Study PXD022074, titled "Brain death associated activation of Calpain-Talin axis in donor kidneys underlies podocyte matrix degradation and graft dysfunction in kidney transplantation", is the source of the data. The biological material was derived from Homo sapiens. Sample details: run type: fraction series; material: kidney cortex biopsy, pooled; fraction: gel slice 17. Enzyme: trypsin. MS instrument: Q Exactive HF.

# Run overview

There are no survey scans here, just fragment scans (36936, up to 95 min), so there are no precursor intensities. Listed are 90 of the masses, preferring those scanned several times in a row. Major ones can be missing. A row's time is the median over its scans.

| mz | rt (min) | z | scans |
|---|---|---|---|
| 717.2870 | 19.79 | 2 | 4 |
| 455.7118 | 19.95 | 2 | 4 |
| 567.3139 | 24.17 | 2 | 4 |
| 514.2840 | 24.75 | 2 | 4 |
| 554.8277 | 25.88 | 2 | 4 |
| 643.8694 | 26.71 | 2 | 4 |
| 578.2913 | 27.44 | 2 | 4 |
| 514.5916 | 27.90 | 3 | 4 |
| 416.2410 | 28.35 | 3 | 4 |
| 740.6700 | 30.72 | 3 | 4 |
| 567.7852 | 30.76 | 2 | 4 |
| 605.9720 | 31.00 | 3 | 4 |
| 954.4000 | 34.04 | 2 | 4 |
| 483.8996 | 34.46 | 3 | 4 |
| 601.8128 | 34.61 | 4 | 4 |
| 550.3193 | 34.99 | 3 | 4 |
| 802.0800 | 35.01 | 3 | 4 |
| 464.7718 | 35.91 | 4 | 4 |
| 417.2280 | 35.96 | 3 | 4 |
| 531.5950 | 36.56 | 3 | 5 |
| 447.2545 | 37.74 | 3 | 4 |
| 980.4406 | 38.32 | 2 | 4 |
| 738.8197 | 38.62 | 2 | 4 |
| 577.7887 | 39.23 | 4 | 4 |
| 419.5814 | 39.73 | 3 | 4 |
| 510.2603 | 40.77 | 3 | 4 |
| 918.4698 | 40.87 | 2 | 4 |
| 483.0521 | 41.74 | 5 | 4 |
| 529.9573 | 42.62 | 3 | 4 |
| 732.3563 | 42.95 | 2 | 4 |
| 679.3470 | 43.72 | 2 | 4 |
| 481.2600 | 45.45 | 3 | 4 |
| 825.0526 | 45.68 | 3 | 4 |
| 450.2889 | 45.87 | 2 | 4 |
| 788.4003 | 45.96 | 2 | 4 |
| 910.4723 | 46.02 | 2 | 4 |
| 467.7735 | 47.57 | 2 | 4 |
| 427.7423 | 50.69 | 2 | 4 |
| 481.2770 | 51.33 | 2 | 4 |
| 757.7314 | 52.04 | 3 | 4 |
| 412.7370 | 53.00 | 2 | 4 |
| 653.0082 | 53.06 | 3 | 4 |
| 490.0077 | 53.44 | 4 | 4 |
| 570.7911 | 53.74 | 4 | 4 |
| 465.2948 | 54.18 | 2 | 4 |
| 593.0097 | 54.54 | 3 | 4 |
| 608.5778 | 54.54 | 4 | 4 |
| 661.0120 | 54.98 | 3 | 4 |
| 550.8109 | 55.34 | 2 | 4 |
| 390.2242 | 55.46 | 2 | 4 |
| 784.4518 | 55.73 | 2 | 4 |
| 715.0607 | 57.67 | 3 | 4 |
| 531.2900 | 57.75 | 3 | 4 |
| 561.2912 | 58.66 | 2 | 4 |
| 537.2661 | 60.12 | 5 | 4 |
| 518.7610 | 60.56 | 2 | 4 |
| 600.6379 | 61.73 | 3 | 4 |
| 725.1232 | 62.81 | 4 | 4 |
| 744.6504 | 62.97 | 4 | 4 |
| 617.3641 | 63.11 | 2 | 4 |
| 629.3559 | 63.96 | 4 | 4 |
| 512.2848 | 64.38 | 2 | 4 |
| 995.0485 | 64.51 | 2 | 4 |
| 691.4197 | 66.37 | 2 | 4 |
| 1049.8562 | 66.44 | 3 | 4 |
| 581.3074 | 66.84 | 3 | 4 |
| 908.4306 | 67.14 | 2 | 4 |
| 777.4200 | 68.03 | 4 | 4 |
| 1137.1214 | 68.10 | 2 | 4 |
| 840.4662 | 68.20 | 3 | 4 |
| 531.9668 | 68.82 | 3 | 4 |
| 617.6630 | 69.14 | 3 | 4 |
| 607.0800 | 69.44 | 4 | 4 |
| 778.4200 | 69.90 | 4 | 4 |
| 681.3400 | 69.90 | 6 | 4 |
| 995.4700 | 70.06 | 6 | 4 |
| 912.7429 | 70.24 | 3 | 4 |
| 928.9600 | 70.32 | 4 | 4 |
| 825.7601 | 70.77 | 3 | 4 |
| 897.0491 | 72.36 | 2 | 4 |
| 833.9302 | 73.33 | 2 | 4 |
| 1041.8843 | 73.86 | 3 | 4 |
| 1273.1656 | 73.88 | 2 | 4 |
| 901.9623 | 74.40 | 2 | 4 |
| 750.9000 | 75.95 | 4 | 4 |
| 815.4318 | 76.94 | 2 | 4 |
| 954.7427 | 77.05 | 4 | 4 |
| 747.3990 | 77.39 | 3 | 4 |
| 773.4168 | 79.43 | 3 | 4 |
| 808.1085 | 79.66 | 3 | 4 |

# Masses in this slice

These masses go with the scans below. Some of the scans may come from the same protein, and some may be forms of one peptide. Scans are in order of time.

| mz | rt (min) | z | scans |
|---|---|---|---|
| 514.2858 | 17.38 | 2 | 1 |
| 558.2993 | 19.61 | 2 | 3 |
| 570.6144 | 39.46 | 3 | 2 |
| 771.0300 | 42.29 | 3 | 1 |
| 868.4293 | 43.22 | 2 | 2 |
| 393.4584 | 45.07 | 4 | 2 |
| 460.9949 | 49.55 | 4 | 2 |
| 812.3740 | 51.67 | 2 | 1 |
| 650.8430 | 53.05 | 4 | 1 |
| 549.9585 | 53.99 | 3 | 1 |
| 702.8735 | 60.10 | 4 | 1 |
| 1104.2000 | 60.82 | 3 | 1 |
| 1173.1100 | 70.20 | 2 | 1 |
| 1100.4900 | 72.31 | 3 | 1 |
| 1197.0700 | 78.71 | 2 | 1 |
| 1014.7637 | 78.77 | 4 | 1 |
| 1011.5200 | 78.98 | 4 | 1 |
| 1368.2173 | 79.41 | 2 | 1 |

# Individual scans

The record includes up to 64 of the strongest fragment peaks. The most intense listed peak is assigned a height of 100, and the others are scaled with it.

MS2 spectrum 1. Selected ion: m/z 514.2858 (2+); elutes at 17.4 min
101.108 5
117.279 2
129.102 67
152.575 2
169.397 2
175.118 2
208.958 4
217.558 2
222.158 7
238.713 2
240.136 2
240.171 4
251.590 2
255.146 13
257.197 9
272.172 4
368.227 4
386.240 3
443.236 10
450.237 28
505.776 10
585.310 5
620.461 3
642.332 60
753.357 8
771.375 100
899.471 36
Possible peptides:
  KKEGAAGNPR (99%)
Fragment matches: 175.12 = y1, 272.17 = y2, 443.24 = y4, 585.31 = y6, 642.33 = y7, 771.38 = y8, 899.47 = y9, 450.24 = y9^2, 257.20 = b2, 386.24 = b3, 255.15 = y2-17, 753.36 = y8-18, 240.17 = b2-17, 368.23 = b3-18, 101.11 = a1, 505.78 = precursor-17^2

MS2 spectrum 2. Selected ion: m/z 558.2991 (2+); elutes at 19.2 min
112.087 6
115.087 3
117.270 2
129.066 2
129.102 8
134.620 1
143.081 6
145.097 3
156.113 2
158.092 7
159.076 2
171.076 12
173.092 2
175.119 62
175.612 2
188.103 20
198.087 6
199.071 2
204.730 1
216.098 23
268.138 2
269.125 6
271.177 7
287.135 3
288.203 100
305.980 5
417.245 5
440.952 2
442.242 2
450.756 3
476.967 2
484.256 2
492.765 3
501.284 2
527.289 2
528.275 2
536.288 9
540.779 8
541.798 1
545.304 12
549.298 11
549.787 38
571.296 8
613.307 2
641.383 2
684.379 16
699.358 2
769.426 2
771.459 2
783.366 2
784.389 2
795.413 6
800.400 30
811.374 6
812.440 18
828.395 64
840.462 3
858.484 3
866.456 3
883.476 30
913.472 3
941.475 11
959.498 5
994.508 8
Possible peptides:
  NTAQRQEIR (99%)
Fragment matches: 175.12 = y1, 288.20 = y2, 417.25 = y3, 545.30 = y4, 450.76 = y7^2, 501.28 = y8^2, 216.10 = b2, 287.14 = b3, 571.30 = b5, 699.36 = b6, 828.40 = b7, 941.48 = b8, 158.09 = y1-17, 271.18 = y2-17, 527.29 = y4-18, 528.28 = y4-17, 684.38 = y5-17, 812.44 = y6-17, 883.48 = y7-17, 442.24 = y7-17^2, 492.77 = y8-17^2, 198.09 = b2-18, 199.07 = b2-17, 269.13 = b3-18, 811.37 = b7-17, 188.10 = a2, 800.40 = a7, 549.30 = precursor-18^2, 549.79 = precursor-17^2, 145.10 = TA-28 internal, 173.09 = TA internal, 112.09 = R-17 immonium

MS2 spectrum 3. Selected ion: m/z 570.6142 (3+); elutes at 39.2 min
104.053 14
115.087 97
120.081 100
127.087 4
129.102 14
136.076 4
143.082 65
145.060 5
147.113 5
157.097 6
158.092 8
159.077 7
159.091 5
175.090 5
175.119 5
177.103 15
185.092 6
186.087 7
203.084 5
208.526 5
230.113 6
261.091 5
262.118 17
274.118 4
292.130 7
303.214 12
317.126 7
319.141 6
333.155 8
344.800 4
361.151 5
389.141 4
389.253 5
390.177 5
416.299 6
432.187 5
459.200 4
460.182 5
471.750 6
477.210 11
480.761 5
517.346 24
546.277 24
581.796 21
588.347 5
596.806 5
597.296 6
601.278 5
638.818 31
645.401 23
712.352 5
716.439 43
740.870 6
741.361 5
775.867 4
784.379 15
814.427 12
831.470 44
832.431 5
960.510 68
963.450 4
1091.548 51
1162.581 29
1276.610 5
Possible peptides:
  AASGFNAMEDAQTLRK (99%)
Fragment matches: 147.11 = y1, 303.21 = y2, 416.30 = y3, 517.35 = y4, 645.40 = y5, 716.44 = y6, 831.47 = y7, 960.51 = y8, 480.76 = y8^2, 1091.55 = y9, 546.28 = y9^2, 1162.58 = y10, 581.80 = y10^2, 1276.61 = y11, 638.82 = y11^2, 712.35 = y12^2, 740.87 = y13^2, 784.38 = y14^2, 143.08 = b2, 230.11 = b3, 129.10 = y1-18, 814.43 = y7-17, 471.75 = y8-18^2, 775.87 = y14-17^2, 601.28 = b7-18, 115.09 = a2, 145.06 = SG internal, 158.09 = NA-28 internal, 159.08 = AS internal, 175.09 = AM-28 internal, 186.09 = NA internal, 203.08 = AM internal, 261.09 = ME internal, 262.12 = FN internal, 274.12 = SGF-18 internal, 292.13 = SGF internal, 317.13 = NAM internal, 319.14 = GFN internal, 333.16 = FNA internal, 390.18 = GFNA internal, 104.05 = M immonium, 120.08 = F immonium

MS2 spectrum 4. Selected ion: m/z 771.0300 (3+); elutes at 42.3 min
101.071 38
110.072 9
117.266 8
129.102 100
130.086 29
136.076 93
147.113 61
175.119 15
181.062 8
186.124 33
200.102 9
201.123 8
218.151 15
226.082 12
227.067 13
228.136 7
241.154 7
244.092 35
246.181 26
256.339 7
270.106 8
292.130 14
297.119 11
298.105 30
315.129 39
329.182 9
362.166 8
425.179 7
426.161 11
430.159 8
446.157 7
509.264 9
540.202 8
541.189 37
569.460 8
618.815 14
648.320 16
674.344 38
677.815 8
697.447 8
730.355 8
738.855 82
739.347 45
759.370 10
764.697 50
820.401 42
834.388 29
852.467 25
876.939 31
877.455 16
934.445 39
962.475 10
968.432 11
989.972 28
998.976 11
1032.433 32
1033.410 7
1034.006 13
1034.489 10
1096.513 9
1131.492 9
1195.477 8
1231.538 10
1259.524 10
Possible peptides:
  QDAQDLYEAGEKKWGTDEVK at M+1 (90%)
Fragment matches: 147.11 = y1, 246.18 = y2, 648.32 = y6, 834.39 = y7, 962.48 = y8, 674.34 = y12^2, 820.40 = y14^2, 876.94 = y15^2, 934.45 = y16^2, 1034.01 = y18^2, 244.09 = b2, 315.13 = b3, 738.86 = b13^2, 968.43 = b17^2, 129.10 = y1-18, 130.09 = y1-17, 730.36 = y13-17^2, 989.97 = y17-17^2, 226.08 = b2-18, 227.07 = b2-17, 297.12 = b3-18, 298.11 = b3-17, 425.18 = b4-18, 426.16 = b4-17, 540.20 = b5-18, 541.19 = b5-17, 101.07 = a1, 764.70 = precursor-18^3, 200.10 = AQ internal, 430.16 = DAQD internal, 136.08 = Y immonium

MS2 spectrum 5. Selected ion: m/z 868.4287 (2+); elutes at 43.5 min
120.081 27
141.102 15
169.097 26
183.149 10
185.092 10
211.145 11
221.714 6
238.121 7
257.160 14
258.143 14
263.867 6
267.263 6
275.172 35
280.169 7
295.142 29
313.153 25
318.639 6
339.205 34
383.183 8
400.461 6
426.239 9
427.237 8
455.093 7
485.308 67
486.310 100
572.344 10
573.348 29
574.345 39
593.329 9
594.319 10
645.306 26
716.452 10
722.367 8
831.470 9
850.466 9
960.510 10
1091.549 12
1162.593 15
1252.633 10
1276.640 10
Against scan 3, the neutral mass is about 26.02 Da heavier. Shared peaks include that scan's y6, y7, y8, y9 and y10. Moved by the same mass: that scan's b2 to 169.10.
Possible peptides:
  (+26)-AASGFNAMEDAQTLRK (85%)
Fragment matches: 716.45 = y6, 831.47 = y7, 960.51 = y8, 1091.55 = y9, 1162.59 = y10, 1276.64 = y11, 169.10 = b2, 313.15 = b4, 645.31 = b7, 238.12 = b3-18, 295.14 = b4-18, 141.10 = a2, 120.08 = F immonium

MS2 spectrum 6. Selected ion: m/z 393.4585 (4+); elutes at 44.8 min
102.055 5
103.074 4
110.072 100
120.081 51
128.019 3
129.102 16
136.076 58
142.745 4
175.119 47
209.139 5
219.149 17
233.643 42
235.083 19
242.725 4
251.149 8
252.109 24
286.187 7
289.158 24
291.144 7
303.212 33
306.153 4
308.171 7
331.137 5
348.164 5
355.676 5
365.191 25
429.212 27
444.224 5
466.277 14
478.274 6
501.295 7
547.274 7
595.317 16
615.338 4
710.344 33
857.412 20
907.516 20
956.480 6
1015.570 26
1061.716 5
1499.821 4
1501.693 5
Possible peptides:
  NHLLHVFDEYKR (99%)
Fragment matches: 175.12 = y1, 303.21 = y2, 466.28 = y3, 233.64 = y3^2, 595.32 = y4, 710.34 = y5, 355.68 = y5^2, 857.41 = y6, 429.21 = y6^2, 956.48 = y7, 547.27 = y8^2, 252.11 = b2, 365.19 = b3, 478.27 = b4, 615.34 = b5, 308.17 = b5^2, 286.19 = y2-17, 289.16 = y4-18^2, 235.08 = b2-17, 348.16 = b3-17, 251.15 = HL internal, 501.30 = HLLH internal, 102.06 = E immonium, 110.07 = H immonium, 120.08 = F immonium, 136.08 = Y immonium

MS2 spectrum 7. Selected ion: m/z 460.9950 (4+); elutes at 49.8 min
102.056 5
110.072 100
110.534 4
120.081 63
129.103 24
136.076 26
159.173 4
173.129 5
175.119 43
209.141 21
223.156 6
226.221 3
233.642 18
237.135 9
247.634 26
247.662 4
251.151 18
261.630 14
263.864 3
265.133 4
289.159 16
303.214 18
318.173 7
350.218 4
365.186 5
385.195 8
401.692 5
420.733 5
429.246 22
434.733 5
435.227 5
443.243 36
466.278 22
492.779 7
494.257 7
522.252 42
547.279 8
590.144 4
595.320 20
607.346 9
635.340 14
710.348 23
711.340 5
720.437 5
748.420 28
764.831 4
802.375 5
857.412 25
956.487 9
Compared with scan 6, the neutral mass is about 270.15 Da heavier. Shared peaks include scan 6's y2, y3, y3^2, y4, y5, y6, y7 and y8^2. Moved by the same mass, divided by the ion's charge: that scan's b2 to 522.25 (b4 here), b3 to 635.34 (b5 here), b4 to 748.42 (b6 here), b5^2 to 443.24 (b7^2 here).
Possible peptides:
  NRNHLLHVFDEYKR (99%)
Fragment matches: 175.12 = y1, 303.21 = y2, 466.28 = y3, 233.64 = y3^2, 595.32 = y4, 710.35 = y5, 857.41 = y6, 956.49 = y7, 547.28 = y8^2, 365.19 = y8^3, 385.20 = b3, 522.25 = b4, 261.63 = b4^2, 635.34 = b5, 318.17 = b5^2, 748.42 = b6, 443.24 = b7^2, 492.78 = b8^2, 289.16 = y4-18^2, 434.73 = b7-17^2, 494.26 = a4, 607.35 = a5, 209.14 = HV-28 internal, 223.16 = HL-28 internal, 237.14 = HV internal, 251.15 = HL internal, 350.22 = LHV internal, 102.06 = E immonium, 110.07 = H immonium, 120.08 = F immonium, 136.08 = Y immonium

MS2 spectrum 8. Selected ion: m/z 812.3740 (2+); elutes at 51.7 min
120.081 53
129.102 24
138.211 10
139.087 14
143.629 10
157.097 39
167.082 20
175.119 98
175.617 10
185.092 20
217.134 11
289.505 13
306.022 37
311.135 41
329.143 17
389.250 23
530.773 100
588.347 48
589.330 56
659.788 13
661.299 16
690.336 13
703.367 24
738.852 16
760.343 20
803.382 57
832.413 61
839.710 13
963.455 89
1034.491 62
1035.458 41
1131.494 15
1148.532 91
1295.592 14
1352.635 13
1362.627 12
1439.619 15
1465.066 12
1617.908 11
Possible peptides:
  (ac)-AASGFNAMEDAQTLR (85%)
Fragment matches: 175.12 = y1, 389.25 = y3, 588.35 = y5, 703.37 = y6, 832.41 = y7, 963.46 = y8, 1034.49 = y9, 1148.53 = y10, 1295.59 = y11, 1352.64 = y12, 185.09 = b2, 329.14 = b4, 661.30 = b7, 1131.49 = y10-17, 167.08 = b2-18, 311.14 = b4-18, 157.10 = a2, 803.38 = precursor-18^2, 120.08 = F immonium

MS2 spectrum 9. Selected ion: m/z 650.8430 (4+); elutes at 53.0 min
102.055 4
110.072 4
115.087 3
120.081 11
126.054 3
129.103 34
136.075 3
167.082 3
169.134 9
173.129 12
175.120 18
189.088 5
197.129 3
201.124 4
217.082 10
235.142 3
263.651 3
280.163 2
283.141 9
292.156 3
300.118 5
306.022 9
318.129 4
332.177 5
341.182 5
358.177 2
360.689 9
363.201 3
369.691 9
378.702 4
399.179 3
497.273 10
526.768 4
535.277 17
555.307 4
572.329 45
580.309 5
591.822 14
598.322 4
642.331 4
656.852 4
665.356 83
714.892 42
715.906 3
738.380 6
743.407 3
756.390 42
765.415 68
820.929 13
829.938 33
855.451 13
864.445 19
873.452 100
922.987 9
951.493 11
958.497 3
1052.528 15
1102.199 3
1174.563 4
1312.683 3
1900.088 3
Possible peptides:
  N(deam)GKPVTTGVSETVFLPREDHLFR (98%)
Fragment matches: 175.12 = y1, 572.33 = y4, 535.28 = y8^2, 591.82 = y9^2, 665.36 = y10^2, 714.89 = y11^2, 765.42 = y12^2, 829.94 = y13^2, 873.45 = y14^2, 922.99 = y15^2, 951.49 = y16^2, 497.27 = b5, 598.32 = b6, 756.39 = b8, 378.70 = b8^2, 855.45 = b9, 555.31 = y4-17, 526.77 = y8-17^2, 1312.68 = y10-17, 656.85 = y10-17^2, 820.93 = y13-18^2, 864.45 = y14-18^2, 283.14 = b3-18, 580.31 = b6-18, 341.18 = b7-18^2, 738.38 = b8-18, 369.69 = b8-18^2, 169.13 = PV-28 internal, 173.13 = VT-28 internal, 189.09 = SE-28 internal, 197.13 = PV internal, 201.12 = VT internal, 217.08 = SE internal, 300.12 = SET-18 internal, 318.13 = SET internal, 102.06 = E immonium, 110.07 = H immonium, 120.08 = F immonium

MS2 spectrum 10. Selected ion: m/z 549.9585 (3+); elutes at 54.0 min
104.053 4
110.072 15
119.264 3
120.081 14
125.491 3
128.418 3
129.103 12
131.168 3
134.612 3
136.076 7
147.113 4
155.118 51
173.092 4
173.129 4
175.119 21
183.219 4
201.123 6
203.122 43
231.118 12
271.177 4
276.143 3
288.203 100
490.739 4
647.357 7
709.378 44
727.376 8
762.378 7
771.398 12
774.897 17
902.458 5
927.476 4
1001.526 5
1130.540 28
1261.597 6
Possible peptides:
  VMVSRAEIDMLDIR (90%)
Fragment matches: 175.12 = y1, 288.20 = y2, 647.36 = y5, 762.38 = y6, 709.38 = y12^2, 774.90 = y13^2, 231.12 = b2, 271.18 = y2-17, 203.12 = a2, 104.05 = M immonium

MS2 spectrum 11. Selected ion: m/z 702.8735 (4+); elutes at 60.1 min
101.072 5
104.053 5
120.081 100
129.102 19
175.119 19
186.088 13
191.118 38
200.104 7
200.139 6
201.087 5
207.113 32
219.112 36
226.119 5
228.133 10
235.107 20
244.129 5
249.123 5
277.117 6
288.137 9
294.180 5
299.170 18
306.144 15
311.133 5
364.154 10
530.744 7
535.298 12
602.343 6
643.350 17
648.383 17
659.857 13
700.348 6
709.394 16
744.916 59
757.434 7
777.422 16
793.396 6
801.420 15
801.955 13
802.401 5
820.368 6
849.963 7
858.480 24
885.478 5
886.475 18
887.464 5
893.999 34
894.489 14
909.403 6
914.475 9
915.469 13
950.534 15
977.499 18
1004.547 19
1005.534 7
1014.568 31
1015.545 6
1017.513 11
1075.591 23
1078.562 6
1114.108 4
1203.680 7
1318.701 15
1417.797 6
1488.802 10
Possible peptides:
  FASFEAQGALANIAVDKANLEIMTKR (99%)
Fragment matches: 175.12 = y1, 535.30 = y4, 648.38 = y5, 777.42 = y6, 1004.55 = y8, 1075.59 = y9, 1203.68 = y10, 602.34 = y10^2, 1318.70 = y11, 659.86 = y11^2, 1417.80 = y12, 709.39 = y12^2, 1488.80 = y13, 744.92 = y13^2, 858.48 = y15^2, 894.00 = y16^2, 950.53 = y17^2, 1014.57 = y19^2, 1114.11 = y21^2, 219.11 = b2, 306.14 = b3, 909.40 = b9, 849.96 = y15-17^2, 885.48 = y16-17^2, 288.14 = b3-18, 820.37 = b8-18, 191.12 = a2, 186.09 = QG internal, 200.10 = AQ internal, 200.14 = KA internal, 201.09 = EA internal, 207.11 = SF-28 internal, 228.13 = NI internal, 235.11 = SF internal, 244.13 = DK internal, 249.12 = FE-28 internal, 277.12 = FE internal, 299.17 = LAN internal, 101.07 = Q immonium, 104.05 = M immonium, 120.08 = F immonium

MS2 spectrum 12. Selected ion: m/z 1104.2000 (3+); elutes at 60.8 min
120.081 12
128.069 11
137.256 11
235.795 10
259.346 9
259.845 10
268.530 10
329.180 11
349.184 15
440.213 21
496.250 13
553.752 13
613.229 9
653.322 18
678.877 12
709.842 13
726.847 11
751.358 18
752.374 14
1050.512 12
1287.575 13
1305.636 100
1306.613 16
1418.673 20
Possible peptides:
  LEDRTSGELFAQAPVDQFPGTAVESVTDSSR at M+1 (55%)
Fragment matches: 349.18 = y3, 751.36 = y7, 1050.51 = y10, 1305.64 = y13, 653.32 = y13^2, 726.85 = y14^2, 1418.67 = b13, 709.84 = b13^2, 496.25 = b4-18, 329.18 = GTAV internal, 440.21 = PVDQ internal, 120.08 = F immonium

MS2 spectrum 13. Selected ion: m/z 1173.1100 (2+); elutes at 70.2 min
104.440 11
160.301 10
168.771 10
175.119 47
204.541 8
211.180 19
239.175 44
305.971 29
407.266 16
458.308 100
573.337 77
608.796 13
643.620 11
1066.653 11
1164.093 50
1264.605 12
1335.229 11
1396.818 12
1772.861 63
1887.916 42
Possible peptides:
  (+26)-VLVSLSAGGRDEGNYLDDALVR (35%)
Fragment matches: 175.12 = y1, 458.31 = y4, 573.34 = y5, 1264.61 = y11, 239.18 = b2, 1772.86 = b17, 1887.92 = b18, 407.27 = b4-18, 211.18 = a2, 1164.09 = precursor-18^2

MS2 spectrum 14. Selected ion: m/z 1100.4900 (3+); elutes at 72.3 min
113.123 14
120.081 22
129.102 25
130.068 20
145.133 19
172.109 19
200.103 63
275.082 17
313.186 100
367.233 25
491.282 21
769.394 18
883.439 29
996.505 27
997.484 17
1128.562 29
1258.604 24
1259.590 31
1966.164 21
Possible peptides:
  QALVNC(cam)NWSSFNDETC(cam)LMMINMFDKTK at M+2 (60%)
  QALVNC(cam)NWSSFN(deam)DETC(cam)LMMINMFDKTK at M+1 (10%)
  QALVNC(cam)N(deam)WSSFNDETC(cam)LMMINMFDKTK at M+1 (10%)
  QALVN(deam)C(cam)NWSSFNDETC(cam)LMMINMFDKTK at M+1 (10%)
The extra dalton could be deamidation or an isotope peak.
Fragment matches (best match): 491.28 = y4, 769.39 = y6, 883.44 = y7, 996.51 = y8, 1258.60 = y10, 200.10 = b2, 313.19 = b3, 129.10 = y1-18, 172.11 = a2, 275.08 = NC(cam) internal, 120.08 = F immonium

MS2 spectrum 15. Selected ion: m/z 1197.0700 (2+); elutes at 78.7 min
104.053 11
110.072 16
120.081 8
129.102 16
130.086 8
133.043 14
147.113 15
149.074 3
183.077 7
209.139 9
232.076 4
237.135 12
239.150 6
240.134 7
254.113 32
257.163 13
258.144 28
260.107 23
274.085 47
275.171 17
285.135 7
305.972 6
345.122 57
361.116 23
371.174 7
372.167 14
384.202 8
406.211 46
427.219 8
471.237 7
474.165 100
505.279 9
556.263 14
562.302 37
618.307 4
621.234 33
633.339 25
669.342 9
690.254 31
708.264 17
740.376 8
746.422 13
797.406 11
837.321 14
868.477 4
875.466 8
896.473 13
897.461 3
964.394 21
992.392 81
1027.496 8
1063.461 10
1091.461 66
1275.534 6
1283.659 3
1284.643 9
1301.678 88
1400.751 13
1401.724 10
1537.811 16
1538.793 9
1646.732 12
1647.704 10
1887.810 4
Possible peptides:
  (carb)-AC(cam)AEFSFHVPSLEELAGVMQK (60%)
Fragment matches: 147.11 = y1, 275.17 = y2, 406.21 = y3, 505.28 = y4, 562.30 = y5, 633.34 = y6, 746.42 = y7, 875.47 = y8, 1301.68 = y12, 1400.75 = y13, 1537.81 = y14, 1647.70 = b14, 129.10 = y1-18, 130.09 = y1-17, 257.16 = y2-18, 258.14 = y2-17, 1283.66 = y12-18, 1284.64 = y12-17, 361.12 = C(cam)AE internal, 372.17 = SFH internal, 384.20 = FHV internal, 427.22 = PSLE internal, 471.24 = SFHV internal, 556.26 = PSLEE internal, 669.34 = PSLEEL internal, 104.05 = M immonium, 110.07 = H immonium, 120.08 = F immonium, 133.04 = C(cam) immonium

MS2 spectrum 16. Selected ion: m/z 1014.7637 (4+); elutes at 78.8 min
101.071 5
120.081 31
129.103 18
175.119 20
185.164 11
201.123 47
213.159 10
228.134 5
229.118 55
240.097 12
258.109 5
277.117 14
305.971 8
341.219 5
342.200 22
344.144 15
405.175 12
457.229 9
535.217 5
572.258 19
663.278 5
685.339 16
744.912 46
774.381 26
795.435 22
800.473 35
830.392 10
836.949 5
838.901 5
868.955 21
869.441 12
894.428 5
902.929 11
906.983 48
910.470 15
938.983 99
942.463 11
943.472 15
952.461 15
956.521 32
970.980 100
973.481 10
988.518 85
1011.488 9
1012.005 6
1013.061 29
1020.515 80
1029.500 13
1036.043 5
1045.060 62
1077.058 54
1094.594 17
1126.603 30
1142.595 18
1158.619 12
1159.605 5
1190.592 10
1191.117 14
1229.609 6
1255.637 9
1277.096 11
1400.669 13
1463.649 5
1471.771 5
Possible peptides:
  DLIDDLKSELSGNFEQVIVGM(ox)M(ox)TPTVLYDVQELRR (99%)
Fragment matches: 175.12 = y1, 800.47 = y6, 744.91 = y12^2, 795.44 = y13^2, 868.96 = y14^2, 942.46 = y15^2, 970.98 = y16^2, 1020.52 = y17^2, 1077.06 = y18^2, 1126.60 = y19^2, 229.12 = b2, 342.20 = b3, 457.23 = b4, 572.26 = b5, 685.34 = b6, 1029.50 = b9, 1142.60 = b10, 1229.61 = b11, 1400.67 = b13, 774.38 = b14^2, 838.90 = b15^2, 902.93 = b16^2, 952.46 = b17^2, 1471.77 = y12-17, 836.95 = y14-64^2, 910.47 = y15-64^2, 938.98 = y16-64^2, 988.52 = y17-64^2, 1012.01 = y17-17^2, 1045.06 = y18-64^2, 1094.59 = y19-64^2, 1011.49 = b9-18, 830.39 = b15-17^2, 894.43 = b16-17^2, 943.47 = b17-18^2, 201.12 = a2, 185.16 = VI-28 internal, 213.16 = VI internal, 228.13 = QV internal, 240.10 = EQ-18 internal, 258.11 = EQ internal, 277.12 = FE internal, 341.22 = QVI internal, 344.14 = IDD internal, 405.18 = FEQ internal, 101.07 = Q immonium, 120.08 = F immonium

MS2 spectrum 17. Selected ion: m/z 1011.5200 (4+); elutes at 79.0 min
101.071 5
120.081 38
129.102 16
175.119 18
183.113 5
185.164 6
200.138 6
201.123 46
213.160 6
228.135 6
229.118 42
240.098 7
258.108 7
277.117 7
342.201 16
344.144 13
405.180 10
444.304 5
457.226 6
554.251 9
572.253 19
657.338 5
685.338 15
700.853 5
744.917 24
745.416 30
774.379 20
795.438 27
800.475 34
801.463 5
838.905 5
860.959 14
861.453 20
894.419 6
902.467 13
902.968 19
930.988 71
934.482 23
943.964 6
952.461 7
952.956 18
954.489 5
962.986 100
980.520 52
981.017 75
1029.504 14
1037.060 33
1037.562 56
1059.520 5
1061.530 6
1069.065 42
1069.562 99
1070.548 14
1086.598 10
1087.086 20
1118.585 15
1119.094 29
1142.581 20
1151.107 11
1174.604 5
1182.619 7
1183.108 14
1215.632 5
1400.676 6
Possible peptides:
  DLIDDLKSELSGNFEQVIVGM(ox)MTPTVLYDVQELRR at M+3 (80%)
  DLIDDLKSELSGNFEQVIVGMM(ox)TPTVLYDVQELRR at M+3 (15%)
The peaks do not settle the modification site.
Fragment matches (best match): 175.12 = y1, 444.30 = y3, 800.48 = y6, 744.92 = y12^2, 795.44 = y13^2, 860.96 = y14^2, 934.48 = y15^2, 962.99 = y16^2, 1069.07 = y18^2, 1118.59 = y19^2, 1182.62 = y20^2, 229.12 = b2, 342.20 = b3, 457.23 = b4, 572.25 = b5, 685.34 = b6, 1029.50 = b9, 1142.58 = b10, 1400.68 = b13, 700.85 = b13^2, 774.38 = b14^2, 838.91 = b15^2, 952.46 = b17^2, 1061.53 = y8-17, 1174.60 = y9-17, 902.47 = y15-64^2, 930.99 = y16-64^2, 954.49 = y16-17^2, 1037.06 = y18-64^2, 1086.60 = y19-64^2, 554.25 = b5-18, 894.42 = b16-17^2, 943.96 = b17-17^2, 201.12 = a2, 185.16 = VI-28 internal, 200.14 = QV-28 internal, 213.16 = VI internal, 228.14 = QV internal, 240.10 = EQ-18 internal, 258.11 = EQ internal, 277.12 = FE internal, 344.14 = IDD internal, 101.07 = Q immonium, 120.08 = F immonium, 745.42 = y12^2 13C, 902.97 = y15-64^2 13C, 952.96 = b17^2 13C, 1037.56 = y18-64^2 13C, 1069.56 = y18^2 13C, 1119.09 = y19^2 13C

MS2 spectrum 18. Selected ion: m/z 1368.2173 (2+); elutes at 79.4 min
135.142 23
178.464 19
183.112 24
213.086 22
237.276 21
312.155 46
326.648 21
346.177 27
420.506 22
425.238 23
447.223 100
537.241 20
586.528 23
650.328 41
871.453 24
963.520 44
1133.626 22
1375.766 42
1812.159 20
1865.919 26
Possible peptides:
  (+26)-VGYTPDVLTDTTAELAVSLLLTTC(cam)R (40%)
Fragment matches: 537.24 = y4, 650.33 = y5, 963.52 = y8, 1133.63 = y10, 1375.77 = y12, 183.11 = b2, 346.18 = b3, 447.22 = b4, 871.45 = b8, 213.09 = PD internal, 312.16 = PDV internal, 425.24 = PDVL internal

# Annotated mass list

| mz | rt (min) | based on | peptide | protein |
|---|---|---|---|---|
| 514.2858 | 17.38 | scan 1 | KKEGAAGNPR | NECAP2 |
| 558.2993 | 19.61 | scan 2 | NTAQRQEIR | ANXA4 |
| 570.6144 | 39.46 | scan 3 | AASGFNAMEDAQTLRK | ANXA4 |
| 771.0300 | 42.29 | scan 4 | QDAQDLYEAGEKKWGTDEVK at M+1 | ANXA4 |
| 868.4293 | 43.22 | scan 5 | (+26)-AASGFNAMEDAQTLRK | ANXA4 |
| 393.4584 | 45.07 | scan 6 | NHLLHVFDEYKR | ANXA4 |
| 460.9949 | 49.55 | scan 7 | NRNHLLHVFDEYKR | ANXA4 |
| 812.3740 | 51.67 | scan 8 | (ac)-AASGFNAMEDAQTLR | ANXA4 |
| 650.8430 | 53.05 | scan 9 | N(deam)GKPVTTGVSETVFLPREDHLFR | HLA-DRA |
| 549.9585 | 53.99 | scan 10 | VMVSRAEIDMLDIR | ANXA4 |
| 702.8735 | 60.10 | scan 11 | FASFEAQGALANIAVDKANLEIMTKR | HLA-DRA |
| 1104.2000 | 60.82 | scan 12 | LEDRTSGELFAQAPVDQFPGTAVESVTDSSR at M+1 (uncertain) | NECAP2, if the peptide is right |
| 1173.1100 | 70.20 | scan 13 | (+26)-VLVSLSAGGRDEGNYLDDALVR (only a guess) | ANXA4, if the peptide is right |
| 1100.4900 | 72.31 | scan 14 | QALVNC(cam)NWSSFNDETC(cam)LMMINMFDKTK at M+2 (uncertain) | PEF1 |
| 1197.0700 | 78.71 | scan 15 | (carb)-AC(cam)AEFSFHVPSLEELAGVMQK (uncertain) | C11orf54, if the peptide is right |
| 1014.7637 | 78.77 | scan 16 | DLIDDLKSELSGNFEQVIVGM(ox)M(ox)TPTVLYDVQELRR | ANXA4 |
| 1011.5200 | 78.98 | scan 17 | DLIDDLKSELSGNFEQVIVGM(ox)MTPTVLYDVQELRR at M+3 (site uncertain) | ANXA4 |
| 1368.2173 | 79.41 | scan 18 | (+26)-VGYTPDVLTDTTAELAVSLLLTTC(cam)R (only a guess) | GRHPR, if the peptide is right |

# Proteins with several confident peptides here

- Scans 2, 3, 4, 5, 6, 7, 8, 10, 16 and 17: 8 peptides of Annexin A4 (ANXA4, P09525). These scans cover residues 10-25, 45-53, 63-97, 173-192, 201-214 and 271-284 of its 319 residues. Scan 13 may belong here too.
- Scans 9 and 11: 2 peptides of HLA class II histocompatibility antigen, DR alpha chain (HLA-DRA, P01903). These scans cover residues 76-101 and 149-171 of its 254 residues.